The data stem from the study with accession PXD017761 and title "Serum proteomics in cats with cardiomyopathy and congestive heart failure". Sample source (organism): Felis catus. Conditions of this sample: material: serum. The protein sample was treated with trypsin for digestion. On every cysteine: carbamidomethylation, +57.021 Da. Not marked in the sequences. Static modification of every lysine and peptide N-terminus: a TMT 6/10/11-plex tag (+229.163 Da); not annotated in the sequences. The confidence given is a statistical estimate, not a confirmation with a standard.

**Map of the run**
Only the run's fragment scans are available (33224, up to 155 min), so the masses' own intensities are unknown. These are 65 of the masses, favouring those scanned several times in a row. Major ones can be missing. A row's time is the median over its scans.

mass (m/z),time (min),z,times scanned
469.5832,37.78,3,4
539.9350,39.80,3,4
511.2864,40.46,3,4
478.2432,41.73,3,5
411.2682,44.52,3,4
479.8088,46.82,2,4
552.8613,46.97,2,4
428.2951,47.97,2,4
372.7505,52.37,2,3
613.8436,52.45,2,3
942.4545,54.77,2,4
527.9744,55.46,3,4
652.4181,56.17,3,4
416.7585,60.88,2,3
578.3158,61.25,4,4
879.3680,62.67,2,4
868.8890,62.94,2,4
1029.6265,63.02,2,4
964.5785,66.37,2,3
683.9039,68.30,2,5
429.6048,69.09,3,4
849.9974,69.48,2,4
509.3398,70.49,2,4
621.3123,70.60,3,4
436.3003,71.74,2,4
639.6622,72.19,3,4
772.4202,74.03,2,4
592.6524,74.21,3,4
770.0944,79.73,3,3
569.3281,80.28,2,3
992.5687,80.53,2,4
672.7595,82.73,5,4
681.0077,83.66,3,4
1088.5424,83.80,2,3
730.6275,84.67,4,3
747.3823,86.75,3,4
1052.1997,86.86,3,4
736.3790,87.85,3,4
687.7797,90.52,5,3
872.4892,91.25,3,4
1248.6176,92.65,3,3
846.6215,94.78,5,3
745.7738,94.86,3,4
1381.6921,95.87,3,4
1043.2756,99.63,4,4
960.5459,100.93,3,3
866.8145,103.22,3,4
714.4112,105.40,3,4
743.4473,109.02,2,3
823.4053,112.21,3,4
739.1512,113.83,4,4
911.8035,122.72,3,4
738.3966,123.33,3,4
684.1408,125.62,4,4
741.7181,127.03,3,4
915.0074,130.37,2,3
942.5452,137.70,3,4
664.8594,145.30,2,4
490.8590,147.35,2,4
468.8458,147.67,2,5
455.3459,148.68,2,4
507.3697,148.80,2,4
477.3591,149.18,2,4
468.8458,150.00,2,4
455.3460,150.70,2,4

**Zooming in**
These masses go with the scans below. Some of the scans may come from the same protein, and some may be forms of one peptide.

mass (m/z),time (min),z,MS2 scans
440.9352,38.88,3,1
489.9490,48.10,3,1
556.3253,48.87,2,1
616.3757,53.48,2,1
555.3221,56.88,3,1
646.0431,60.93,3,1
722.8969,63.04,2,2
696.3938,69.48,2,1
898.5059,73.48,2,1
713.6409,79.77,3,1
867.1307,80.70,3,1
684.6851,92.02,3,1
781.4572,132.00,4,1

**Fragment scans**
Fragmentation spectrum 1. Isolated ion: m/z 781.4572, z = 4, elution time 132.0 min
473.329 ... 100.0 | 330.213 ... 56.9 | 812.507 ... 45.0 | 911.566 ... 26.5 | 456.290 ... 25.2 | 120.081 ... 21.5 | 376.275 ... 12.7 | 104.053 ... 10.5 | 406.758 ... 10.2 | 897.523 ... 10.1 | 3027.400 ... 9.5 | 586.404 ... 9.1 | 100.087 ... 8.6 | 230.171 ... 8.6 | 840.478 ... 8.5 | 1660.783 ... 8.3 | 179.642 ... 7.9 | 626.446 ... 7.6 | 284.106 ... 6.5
Annotated peaks: M immonium = 104.05, cleaved tag = 230.17, y_1 = 376.28, y_2 = 473.33, y_3 = 586.40, b_4 = 626.45, b_6 = 812.51, y_13^2 = 840.48, b_7 = 911.57
Putative peptide: GLLIGEVMSTVLSQEGIDILTHLPK picked at isotope +1
Probability: 0.90
Source protein: Complement C5 (C5, A0ABI7X0N2)

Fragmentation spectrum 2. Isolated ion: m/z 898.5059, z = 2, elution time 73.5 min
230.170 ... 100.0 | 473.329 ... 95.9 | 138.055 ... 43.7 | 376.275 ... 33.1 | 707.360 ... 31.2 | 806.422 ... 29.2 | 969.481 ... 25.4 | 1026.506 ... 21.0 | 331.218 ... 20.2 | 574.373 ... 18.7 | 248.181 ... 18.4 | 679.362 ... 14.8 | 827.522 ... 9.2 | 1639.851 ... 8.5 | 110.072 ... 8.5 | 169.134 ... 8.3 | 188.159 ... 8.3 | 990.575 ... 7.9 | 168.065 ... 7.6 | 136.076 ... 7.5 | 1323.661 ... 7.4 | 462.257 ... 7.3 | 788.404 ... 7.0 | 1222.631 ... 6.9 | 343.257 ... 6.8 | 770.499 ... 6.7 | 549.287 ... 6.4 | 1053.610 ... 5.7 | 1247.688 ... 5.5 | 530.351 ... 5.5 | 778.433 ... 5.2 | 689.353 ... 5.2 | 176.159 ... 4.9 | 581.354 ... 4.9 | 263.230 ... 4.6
Annotated peaks: Y immonium = 136.08, cleaved tag = 230.17, b_1 = 331.22, y_1 = 376.28, b_2 = 462.26, y_2 = 473.33, b_3 = 549.29, y_3 = 574.37, a_5 = 679.36, b_5-18 = 689.35, b_5 = 707.36, y_5 = 770.50, a_6 = 778.43, b_6-18 = 788.40, b_6 = 806.42, y_6 = 827.52, b_7 = 969.48, y_7 = 990.58, b_8 = 1026.51, b_10 = 1222.63, b_11 = 1323.66
Putative peptide: TMSGTVYGPVTPK
Probability: 0.99
Source protein: SRCR domain-containing protein (PRSS12, A0ABI7X0X3)

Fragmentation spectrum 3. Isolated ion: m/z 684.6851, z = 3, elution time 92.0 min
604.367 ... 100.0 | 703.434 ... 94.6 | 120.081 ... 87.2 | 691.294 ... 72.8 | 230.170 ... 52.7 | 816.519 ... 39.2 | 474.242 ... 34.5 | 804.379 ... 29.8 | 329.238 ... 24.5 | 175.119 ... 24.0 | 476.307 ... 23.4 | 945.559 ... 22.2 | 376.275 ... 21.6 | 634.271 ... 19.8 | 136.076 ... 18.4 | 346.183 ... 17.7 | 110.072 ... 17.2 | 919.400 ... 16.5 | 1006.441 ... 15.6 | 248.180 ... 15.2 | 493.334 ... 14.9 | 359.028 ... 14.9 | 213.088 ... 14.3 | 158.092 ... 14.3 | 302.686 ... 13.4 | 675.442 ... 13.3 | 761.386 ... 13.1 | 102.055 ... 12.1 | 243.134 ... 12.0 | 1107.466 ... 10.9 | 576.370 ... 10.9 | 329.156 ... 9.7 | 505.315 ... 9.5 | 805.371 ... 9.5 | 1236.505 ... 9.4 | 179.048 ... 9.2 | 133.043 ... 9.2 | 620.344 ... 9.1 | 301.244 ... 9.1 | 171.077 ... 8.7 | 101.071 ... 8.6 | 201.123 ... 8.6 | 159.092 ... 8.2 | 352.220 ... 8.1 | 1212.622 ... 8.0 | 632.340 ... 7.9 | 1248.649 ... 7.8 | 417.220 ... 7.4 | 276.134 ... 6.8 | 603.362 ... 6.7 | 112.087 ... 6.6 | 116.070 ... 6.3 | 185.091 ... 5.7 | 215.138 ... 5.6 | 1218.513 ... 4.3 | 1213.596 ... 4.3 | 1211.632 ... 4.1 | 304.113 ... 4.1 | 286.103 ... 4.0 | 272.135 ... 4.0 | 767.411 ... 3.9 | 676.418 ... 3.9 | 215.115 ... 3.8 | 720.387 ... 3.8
Annotated peaks: Q immonium = 101.07, E immonium = 102.06, R-17 immonium = 112.09, F immonium = 120.08, C(cam) immonium = 133.04, y_1-17 = 158.09, y_1 = 175.12, y_2-17 = 215.12, internal-LE-28 = 215.14, cleaved tag = 230.17, internal-LE = 243.13, y_3-17 = 272.14, internal-FQ = 276.13, internal-TSD-18 = 286.10, a_1 = 301.24, internal-TSD = 304.11, y_4-17 = 329.16, b_1 = 329.24, y_4 = 346.18, y_5 = 417.22, y_6 = 474.24, b_2 = 476.31, a_3 = 576.37, b_3 = 604.37, y_7 = 634.27, a_4 = 675.44, y_8 = 691.29, b_4 = 703.43, y_9 = 804.38, b_5 = 816.52, y_10 = 919.40, b_6 = 945.56, y_11 = 1006.44, y_13-18 = 1218.51
Putative peptide: VFQVLETSDLGCGAGGGR
Probability: 0.99
Source protein: Complement C5 (C5, A0ABI7X0N2)

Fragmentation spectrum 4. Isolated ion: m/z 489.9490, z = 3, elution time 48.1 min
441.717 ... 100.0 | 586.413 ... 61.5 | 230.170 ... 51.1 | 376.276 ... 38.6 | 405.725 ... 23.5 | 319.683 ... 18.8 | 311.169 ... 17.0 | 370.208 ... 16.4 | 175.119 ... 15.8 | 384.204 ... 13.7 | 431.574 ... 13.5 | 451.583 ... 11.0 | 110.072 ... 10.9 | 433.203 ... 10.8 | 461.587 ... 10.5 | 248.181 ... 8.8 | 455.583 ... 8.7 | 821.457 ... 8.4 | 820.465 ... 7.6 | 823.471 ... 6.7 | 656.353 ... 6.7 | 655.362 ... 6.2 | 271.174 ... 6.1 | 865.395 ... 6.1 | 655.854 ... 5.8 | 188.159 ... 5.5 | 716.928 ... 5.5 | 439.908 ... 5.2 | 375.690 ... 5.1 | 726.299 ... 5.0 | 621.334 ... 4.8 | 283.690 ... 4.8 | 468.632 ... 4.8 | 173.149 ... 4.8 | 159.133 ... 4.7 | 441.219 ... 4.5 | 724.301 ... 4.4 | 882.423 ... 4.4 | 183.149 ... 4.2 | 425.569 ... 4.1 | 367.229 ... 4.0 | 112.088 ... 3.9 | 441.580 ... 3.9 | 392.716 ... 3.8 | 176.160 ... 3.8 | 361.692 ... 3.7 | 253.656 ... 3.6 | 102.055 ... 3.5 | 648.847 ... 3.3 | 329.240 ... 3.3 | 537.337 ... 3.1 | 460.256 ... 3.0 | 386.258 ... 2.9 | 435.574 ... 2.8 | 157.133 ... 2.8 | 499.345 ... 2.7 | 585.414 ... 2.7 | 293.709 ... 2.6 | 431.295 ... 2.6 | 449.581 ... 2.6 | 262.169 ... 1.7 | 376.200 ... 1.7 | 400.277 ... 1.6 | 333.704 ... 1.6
Annotated peaks: E immonium = 102.06, H immonium = 110.07, R-17 immonium = 112.09, cleaved tag = 230.17, b_2-17^2 = 253.66, b_2^2 = 262.17, y_3^2 = 293.71, b_3-17^2 = 311.17, b_3^2 = 319.68, b_1 = 367.23, b_4-17^2 = 375.69, y_1 = 376.28, b_4^2 = 384.20, b_5-17^2 = 433.20, b_5^2 = 441.72, y_3 = 586.41, b_3-17 = 621.33, b_5-17 = 865.40, b_5 = 882.42
Putative peptide: HRDEDPLK
Probability: 0.98
Source protein: Complement C5 (C5, A0ABI7X0N2)

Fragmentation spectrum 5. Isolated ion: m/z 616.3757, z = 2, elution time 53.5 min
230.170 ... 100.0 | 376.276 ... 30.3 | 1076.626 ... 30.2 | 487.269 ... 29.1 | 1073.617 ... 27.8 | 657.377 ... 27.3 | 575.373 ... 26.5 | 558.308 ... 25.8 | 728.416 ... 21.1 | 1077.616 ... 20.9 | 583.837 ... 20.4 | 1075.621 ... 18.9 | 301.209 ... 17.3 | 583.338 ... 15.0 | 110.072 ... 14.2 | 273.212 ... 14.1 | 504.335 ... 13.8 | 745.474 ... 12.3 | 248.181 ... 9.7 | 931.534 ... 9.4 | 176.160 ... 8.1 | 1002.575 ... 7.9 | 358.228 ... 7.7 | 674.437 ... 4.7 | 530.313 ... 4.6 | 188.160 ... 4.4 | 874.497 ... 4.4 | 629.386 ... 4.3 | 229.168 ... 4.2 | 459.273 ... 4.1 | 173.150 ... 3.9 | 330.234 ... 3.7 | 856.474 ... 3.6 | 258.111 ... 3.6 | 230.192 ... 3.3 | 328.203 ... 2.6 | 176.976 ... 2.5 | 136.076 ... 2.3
Annotated peaks: cleaved tag = 230.17, a_1 = 273.21, b_1 = 301.21, a_2 = 330.23, b_2 = 358.23, y_1 = 376.28, a_3 = 459.27, b_3 = 487.27, y_2 = 504.34, a_4 = 530.31, b_4 = 558.31, y_3 = 575.37, a_5 = 629.39, b_5 = 657.38, y_4 = 674.44, b_6 = 728.42, y_5 = 745.47, b_7 = 856.47, y_7 = 931.53
Putative peptide: AGEAVAQK
Probability: 0.99
Source protein: Complement C5 (C5, A0ABI7X0N2)

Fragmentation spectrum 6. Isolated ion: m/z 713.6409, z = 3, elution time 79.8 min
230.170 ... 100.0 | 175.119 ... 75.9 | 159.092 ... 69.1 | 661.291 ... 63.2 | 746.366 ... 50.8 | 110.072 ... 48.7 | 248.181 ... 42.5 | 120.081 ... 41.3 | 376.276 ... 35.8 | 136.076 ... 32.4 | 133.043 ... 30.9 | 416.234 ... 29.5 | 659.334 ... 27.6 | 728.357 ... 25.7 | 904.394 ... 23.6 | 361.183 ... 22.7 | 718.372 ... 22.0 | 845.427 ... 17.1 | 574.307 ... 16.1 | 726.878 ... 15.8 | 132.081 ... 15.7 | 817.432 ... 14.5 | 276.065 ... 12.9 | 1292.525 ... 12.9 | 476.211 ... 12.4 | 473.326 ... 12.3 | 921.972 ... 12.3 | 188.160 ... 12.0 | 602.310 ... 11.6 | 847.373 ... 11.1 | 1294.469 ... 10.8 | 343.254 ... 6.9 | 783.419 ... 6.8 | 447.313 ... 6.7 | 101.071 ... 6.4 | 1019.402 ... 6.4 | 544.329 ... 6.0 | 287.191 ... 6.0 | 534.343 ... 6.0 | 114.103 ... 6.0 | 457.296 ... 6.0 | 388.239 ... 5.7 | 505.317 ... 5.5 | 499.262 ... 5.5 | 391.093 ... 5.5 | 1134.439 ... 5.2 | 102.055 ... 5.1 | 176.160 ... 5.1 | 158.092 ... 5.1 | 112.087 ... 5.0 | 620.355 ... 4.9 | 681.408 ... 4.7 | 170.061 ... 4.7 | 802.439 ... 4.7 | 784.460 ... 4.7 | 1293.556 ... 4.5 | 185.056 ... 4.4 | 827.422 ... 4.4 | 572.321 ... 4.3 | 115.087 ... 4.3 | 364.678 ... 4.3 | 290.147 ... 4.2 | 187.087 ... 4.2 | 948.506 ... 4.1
Annotated peaks: Q immonium = 101.07, E immonium = 102.06, R-17 immonium = 112.09, C(cam) immonium = 133.04, y_1-17 = 158.09, W immonium = 159.09, y_1 = 175.12, cleaved tag = 230.17, internal-CD = 276.07, b_1 = 287.19, y_2 = 290.15, y_3 = 361.18, a_2 = 388.24, internal-CDD = 391.09, b_2 = 416.23, y_4 = 476.21, b_3 = 602.31, b_4 = 659.33, y_6 = 661.29, a_5 = 718.37, b_5-18 = 728.36, b_5 = 746.37, b_6-18 = 827.42, b_6 = 845.43, y_7 = 847.37, y_8 = 904.39, y_9 = 1019.40, y_10 = 1134.44, b_10 = 1292.53, y_11 = 1294.47
Putative peptide: GEWGSVCDDGWGQDADR
Probability: 0.99
Source protein: SRCR domain-containing protein (PRSS12, A0ABI7X0X3)

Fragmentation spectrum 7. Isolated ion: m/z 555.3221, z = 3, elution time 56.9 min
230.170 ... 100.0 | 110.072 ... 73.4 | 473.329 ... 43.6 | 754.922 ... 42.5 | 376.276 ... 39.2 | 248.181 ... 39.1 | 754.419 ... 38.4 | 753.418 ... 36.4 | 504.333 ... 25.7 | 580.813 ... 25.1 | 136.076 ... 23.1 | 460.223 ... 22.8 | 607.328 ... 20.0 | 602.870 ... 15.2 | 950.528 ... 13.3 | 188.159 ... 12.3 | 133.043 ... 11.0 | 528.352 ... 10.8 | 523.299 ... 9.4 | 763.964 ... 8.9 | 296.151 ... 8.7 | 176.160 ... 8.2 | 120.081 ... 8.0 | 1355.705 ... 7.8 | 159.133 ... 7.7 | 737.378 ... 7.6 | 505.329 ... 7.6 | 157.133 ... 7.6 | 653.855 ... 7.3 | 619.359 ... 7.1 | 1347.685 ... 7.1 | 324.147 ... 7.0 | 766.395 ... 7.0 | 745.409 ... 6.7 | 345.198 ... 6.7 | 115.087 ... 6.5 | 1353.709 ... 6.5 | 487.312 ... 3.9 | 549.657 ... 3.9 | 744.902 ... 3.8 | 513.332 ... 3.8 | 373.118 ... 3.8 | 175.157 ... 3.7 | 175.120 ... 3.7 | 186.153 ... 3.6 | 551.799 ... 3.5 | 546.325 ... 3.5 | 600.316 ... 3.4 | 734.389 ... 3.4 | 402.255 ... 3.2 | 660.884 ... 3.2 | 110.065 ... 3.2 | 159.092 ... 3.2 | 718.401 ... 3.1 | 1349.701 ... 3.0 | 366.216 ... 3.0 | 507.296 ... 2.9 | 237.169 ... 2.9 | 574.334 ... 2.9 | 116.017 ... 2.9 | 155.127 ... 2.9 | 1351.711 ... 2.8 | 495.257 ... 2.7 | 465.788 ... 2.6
Annotated peaks: cleaved tag = 230.17, b_1 = 345.20, y_1 = 376.28, b_2 = 460.22, b_4^2 = 465.79, y_2-17 = 487.31, y_2 = 504.33, b_5^2 = 523.30, y_5^2 = 546.33, b_6^2 = 580.81, y_6^2 = 602.87, y_3 = 619.36, y_4 = 734.39
Putative peptide: DDLKDDQK
Probability: 0.99
Source protein: Complement C5 (C5, A0ABI7X0N2)

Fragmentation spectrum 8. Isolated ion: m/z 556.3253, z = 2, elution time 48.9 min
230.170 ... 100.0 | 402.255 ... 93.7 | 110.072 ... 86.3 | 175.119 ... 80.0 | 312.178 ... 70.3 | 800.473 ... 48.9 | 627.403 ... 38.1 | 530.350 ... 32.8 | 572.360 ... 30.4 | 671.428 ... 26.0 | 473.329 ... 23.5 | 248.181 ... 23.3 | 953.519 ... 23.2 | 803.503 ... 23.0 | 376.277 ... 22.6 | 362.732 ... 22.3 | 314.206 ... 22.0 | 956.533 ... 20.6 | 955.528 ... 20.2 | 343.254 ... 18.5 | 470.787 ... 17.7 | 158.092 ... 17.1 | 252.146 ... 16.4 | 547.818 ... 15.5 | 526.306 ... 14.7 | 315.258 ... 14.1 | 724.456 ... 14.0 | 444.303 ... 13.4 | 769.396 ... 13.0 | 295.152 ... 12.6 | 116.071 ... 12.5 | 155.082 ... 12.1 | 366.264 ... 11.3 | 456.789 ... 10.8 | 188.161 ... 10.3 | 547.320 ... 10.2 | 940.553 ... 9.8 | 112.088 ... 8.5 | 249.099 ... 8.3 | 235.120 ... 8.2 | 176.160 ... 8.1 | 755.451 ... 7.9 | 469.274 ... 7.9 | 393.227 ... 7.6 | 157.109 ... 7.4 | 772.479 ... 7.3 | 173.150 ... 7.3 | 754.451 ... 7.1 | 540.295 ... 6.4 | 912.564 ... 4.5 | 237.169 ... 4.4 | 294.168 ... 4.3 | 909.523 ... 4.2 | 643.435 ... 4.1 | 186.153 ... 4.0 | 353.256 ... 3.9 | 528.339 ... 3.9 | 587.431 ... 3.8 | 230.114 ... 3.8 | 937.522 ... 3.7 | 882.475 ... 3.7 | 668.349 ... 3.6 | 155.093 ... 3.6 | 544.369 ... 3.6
Annotated peaks: H immonium = 110.07, R-17 immonium = 112.09, y_1-18 = 157.11, y_1-17 = 158.09, y_1 = 175.12, internal-TQ = 230.11, cleaved tag = 230.17, y_2-18 = 294.17, y_2-17 = 295.15, y_2 = 312.18, a_1 = 315.26, b_1 = 343.25, b_2 = 444.30, b_6^2 = 469.27, y_4 = 540.30, a_3 = 544.37, precursor-18^2 = 547.32, precursor-17^2 = 547.82, b_3 = 572.36, a_4 = 643.44, y_5 = 668.35, b_4 = 671.43, y_6 = 769.40, a_5 = 772.48, b_5 = 800.47, b_6 = 937.52
Putative peptide: LTQVEHR
Probability: 0.99
Source protein: Pigment epithelium-derived factor (SERPINF1, Q95121, Bos taurus), a common contaminant

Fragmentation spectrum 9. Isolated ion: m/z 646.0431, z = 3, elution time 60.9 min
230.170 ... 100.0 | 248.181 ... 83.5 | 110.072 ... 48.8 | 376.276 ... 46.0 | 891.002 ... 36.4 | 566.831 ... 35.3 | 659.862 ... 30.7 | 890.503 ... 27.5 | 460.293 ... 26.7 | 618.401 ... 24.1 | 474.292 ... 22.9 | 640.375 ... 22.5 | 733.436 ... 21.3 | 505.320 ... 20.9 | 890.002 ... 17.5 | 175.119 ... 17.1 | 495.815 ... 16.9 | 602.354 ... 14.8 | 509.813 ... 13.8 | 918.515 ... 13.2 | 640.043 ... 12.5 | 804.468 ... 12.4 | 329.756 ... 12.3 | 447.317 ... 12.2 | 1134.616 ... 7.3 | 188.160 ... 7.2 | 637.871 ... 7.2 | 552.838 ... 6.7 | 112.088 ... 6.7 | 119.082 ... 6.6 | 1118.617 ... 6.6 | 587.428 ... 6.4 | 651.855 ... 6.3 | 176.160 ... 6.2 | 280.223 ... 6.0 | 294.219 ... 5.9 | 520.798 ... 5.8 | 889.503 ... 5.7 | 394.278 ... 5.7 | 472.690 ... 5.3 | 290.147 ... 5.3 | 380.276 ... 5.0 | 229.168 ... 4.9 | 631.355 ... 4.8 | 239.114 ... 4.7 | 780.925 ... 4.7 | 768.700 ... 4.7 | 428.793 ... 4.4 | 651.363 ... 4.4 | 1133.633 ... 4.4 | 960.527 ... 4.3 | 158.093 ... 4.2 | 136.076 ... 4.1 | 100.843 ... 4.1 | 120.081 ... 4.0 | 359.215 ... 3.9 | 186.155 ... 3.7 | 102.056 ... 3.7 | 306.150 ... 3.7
Annotated peaks: E immonium = 102.06, cleaved tag = 230.17, b_1^2 = 294.22, y_1 = 376.28, b_3^2 = 394.28, b_4^2 = 474.29, y_2 = 505.32, b_5^2 = 509.81, b_6^2 = 566.83, b_1 = 587.43, b_7^2 = 602.35, y_3 = 618.40, precursor-18^3 = 640.04, precursor-17^3 = 640.38, b_8^2 = 659.86, y_4 = 733.44, b_10^2 = 780.93, y_5 = 804.47, y_6 = 918.52
Putative peptide: KVTCANADLEK
Probability: 0.99
Source protein: Complement C5 (C5, A0ABI7X0N2)

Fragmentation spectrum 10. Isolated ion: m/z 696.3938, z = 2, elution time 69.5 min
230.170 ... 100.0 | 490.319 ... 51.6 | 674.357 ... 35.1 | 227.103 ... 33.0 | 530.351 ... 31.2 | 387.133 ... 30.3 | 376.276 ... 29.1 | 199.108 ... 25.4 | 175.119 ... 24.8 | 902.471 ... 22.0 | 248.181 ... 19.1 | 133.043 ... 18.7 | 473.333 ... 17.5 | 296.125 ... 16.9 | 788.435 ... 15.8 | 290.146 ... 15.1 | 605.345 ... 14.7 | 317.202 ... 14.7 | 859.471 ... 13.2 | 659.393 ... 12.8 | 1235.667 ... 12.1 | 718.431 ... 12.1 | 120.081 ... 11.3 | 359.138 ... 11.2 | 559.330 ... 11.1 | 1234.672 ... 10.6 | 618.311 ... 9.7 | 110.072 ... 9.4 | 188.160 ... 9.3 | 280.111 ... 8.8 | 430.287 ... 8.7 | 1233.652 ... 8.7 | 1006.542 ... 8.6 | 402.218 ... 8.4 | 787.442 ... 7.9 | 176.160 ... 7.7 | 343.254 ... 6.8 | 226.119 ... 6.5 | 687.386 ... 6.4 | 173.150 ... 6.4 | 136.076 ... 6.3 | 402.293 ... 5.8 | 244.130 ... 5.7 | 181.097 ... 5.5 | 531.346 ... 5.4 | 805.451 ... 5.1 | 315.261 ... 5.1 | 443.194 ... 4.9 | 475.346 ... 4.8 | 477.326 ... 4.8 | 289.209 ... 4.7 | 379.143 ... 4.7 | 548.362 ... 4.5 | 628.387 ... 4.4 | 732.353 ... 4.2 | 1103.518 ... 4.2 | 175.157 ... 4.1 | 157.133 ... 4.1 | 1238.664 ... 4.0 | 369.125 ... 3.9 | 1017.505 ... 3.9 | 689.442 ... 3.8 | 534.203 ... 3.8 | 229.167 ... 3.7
Annotated peaks: cleaved tag = 230.17, a_1 = 289.21, b_1 = 317.20, y_1 = 376.28, a_2 = 402.29, b_2 = 430.29, y_2 = 490.32, b_3 = 559.33, y_3 = 605.35, b_4 = 674.36, precursor-18^2 = 687.39, y_4 = 718.43, b_5 = 787.44, b_6 = 902.47
Putative peptide: SLEDLDNK
Probability: 0.60
Could also be: SLEDLNDK - 0.15
The peaks leave doubt about the order of one residue pair.

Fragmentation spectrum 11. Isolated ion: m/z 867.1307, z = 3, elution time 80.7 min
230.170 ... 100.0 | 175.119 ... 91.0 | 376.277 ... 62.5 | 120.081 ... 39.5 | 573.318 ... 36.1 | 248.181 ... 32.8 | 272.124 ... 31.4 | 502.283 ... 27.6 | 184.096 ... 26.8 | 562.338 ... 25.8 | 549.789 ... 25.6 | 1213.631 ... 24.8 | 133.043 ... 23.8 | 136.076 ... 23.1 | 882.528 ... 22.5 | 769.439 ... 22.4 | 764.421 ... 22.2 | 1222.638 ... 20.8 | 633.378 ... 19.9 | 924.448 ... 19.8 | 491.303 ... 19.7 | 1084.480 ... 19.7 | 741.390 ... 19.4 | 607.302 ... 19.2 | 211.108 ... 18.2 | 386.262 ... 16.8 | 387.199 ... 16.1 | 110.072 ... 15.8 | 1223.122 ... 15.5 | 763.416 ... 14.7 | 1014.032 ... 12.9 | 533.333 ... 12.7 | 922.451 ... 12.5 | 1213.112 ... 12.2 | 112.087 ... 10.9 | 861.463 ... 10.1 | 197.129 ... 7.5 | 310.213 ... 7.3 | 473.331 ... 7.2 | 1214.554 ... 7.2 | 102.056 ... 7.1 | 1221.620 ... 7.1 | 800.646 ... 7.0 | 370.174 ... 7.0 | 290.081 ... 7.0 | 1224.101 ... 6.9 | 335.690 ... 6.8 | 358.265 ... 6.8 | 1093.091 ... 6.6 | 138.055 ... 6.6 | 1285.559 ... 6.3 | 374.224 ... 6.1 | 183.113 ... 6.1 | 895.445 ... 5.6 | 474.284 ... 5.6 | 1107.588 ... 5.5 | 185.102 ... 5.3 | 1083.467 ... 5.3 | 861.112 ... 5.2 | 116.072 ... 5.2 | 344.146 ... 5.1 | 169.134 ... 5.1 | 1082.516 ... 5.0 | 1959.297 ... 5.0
Annotated peaks: R-17 immonium = 112.09, Y immonium = 136.08, y_1 = 175.12, cleaved tag = 230.17, internal-PVL = 310.21, y_3-17 = 370.17, b_2 = 374.22, y_3 = 387.20, a_3 = 474.28, b_3 = 502.28, y_10^2 = 549.79, b_4 = 573.32, y_11^2 = 607.30, y_7 = 741.39, b_6 = 769.44, b_7 = 882.53, y_18^2 = 1014.03
Putative peptide: SGQAPVLIIYDDSNRPSGIPDR
Probability: 0.90
Source protein: Ig-like domain-containing protein (A0ABI7ZW30)

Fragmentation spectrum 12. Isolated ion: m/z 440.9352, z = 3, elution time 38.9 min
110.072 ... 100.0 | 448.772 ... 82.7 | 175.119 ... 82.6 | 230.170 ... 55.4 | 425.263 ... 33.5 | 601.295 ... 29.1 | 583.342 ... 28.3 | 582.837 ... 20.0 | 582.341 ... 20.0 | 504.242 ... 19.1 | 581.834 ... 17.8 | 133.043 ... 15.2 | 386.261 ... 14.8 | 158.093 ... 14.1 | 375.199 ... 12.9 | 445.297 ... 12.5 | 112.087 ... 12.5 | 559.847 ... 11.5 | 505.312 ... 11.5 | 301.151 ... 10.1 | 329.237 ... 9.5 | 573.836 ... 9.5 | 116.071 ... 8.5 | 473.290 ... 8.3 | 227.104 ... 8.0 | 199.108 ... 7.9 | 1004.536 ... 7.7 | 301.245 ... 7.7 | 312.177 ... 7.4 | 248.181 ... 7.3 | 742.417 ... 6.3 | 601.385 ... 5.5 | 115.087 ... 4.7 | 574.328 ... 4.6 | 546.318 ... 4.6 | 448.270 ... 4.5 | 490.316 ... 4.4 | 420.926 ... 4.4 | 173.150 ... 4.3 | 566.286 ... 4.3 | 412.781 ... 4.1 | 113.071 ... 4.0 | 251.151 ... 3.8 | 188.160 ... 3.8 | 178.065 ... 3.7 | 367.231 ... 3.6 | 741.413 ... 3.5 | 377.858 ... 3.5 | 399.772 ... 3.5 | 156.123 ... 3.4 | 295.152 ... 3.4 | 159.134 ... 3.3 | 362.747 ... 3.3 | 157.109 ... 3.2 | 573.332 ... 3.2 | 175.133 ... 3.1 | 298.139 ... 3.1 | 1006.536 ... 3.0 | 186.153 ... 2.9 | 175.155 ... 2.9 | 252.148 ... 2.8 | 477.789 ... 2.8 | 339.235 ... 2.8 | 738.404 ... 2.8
Annotated peaks: H immonium = 110.07, R-17 immonium = 112.09, y_1-18 = 157.11, y_1-17 = 158.09, y_1 = 175.12, cleaved tag = 230.17, internal-LH = 251.15, y_2-17 = 295.15, y_2 = 312.18, a_1 = 339.24, b_2^2 = 362.75, b_1 = 367.23, y_3 = 425.26, b_4^2 = 448.77, y_6^2 = 477.79, b_5^2 = 505.31, b_6^2 = 573.84
Putative peptide: HKGDLHR
Probability: 0.95
Source protein: Complement C5 (C5, A0ABI7X0N2)

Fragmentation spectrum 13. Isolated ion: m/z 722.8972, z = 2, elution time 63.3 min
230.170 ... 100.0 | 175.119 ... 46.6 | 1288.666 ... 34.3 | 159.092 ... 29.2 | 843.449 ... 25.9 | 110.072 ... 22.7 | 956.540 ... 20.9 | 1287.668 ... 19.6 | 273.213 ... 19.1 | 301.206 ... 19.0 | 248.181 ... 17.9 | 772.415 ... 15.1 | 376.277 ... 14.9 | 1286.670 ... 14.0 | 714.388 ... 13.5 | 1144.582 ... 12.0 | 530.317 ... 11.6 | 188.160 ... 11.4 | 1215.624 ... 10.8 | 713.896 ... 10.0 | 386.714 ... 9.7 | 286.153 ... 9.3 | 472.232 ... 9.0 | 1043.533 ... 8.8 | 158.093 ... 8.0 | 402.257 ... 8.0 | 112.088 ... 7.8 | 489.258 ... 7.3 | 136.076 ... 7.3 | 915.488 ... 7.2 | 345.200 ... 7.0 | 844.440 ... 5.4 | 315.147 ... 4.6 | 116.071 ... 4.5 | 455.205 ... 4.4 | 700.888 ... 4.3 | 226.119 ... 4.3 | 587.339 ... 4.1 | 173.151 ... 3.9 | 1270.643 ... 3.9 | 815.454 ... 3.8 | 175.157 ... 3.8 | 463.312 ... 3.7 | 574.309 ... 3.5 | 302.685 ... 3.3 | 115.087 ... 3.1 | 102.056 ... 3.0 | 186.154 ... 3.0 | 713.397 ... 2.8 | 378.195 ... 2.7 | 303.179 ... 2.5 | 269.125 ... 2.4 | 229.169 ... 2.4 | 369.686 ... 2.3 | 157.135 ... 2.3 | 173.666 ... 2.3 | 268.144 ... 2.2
Annotated peaks: R-17 immonium = 112.09, y_1-17 = 158.09, W immonium = 159.09, y_1 = 175.12, cleaved tag = 230.17, a_1 = 273.21, y_2-17 = 286.15, b_1 = 301.21, y_2 = 303.18, internal-WQ = 315.15, b_2 = 402.26, y_3-17 = 472.23, y_3 = 489.26, b_3 = 530.32, b_4 = 587.34, precursor-18^2 = 713.90, precursor-17^2 = 714.39, b_6 = 772.42, a_7 = 815.45, b_7 = 843.45, y_8 = 915.49, b_8 = 956.54, y_9 = 1043.53, y_10 = 1144.58
Putative peptide: ATQGQGAIWQR
Probability: 0.99
Source protein: SRCR domain-containing protein (PRSS12, A0ABI7X0X3)

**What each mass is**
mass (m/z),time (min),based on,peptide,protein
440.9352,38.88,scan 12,HKGDLHR,Complement C5 (A0ABI7X0N2)
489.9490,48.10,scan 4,HRDEDPLK,Complement C5 (A0ABI7X0N2)
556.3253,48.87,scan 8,LTQVEHR,"SERPINF1 of Bos taurus, a contaminant"
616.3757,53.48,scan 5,AGEAVAQK,Complement C5 (A0ABI7X0N2)
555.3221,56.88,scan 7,DDLKDDQK,Complement C5 (A0ABI7X0N2)
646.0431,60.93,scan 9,KVTCANADLEK,Complement C5 (A0ABI7X0N2)
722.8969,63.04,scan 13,ATQGQGAIWQR,PRSS12
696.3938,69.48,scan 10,SLEDLDNK (uncertain),-
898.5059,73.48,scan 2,TMSGTVYGPVTPK,PRSS12
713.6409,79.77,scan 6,GEWGSVCDDGWGQDADR,PRSS12
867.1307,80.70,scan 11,SGQAPVLIIYDDSNRPSGIPDR,Ig-like domain-containing protein (A0ABI7ZW30)
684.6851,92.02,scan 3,VFQVLETSDLGCGAGGGR,Complement C5 (A0ABI7X0N2)
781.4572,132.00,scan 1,GLLIGEVMSTVLSQEGIDILTHLPK picked at isotope +1,Complement C5 (A0ABI7X0N2)

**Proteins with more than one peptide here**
- Scans 1, 3, 4, 5, 7, 9 and 12: 7 peptides of Complement C5 (C5, A0ABI7X0N2). These scans cover residues 273-280, 624-641, 739-746, 982-1006, 1320-1326, 1588-1595 and 1604-1614 of its 1680 residues.
- Scans 2, 6 and 13: 3 peptides of SRCR domain-containing protein (PRSS12, A0ABI7X0X3). These scans cover residues 221-233, 341-351 and 409-425 of its 514 residues.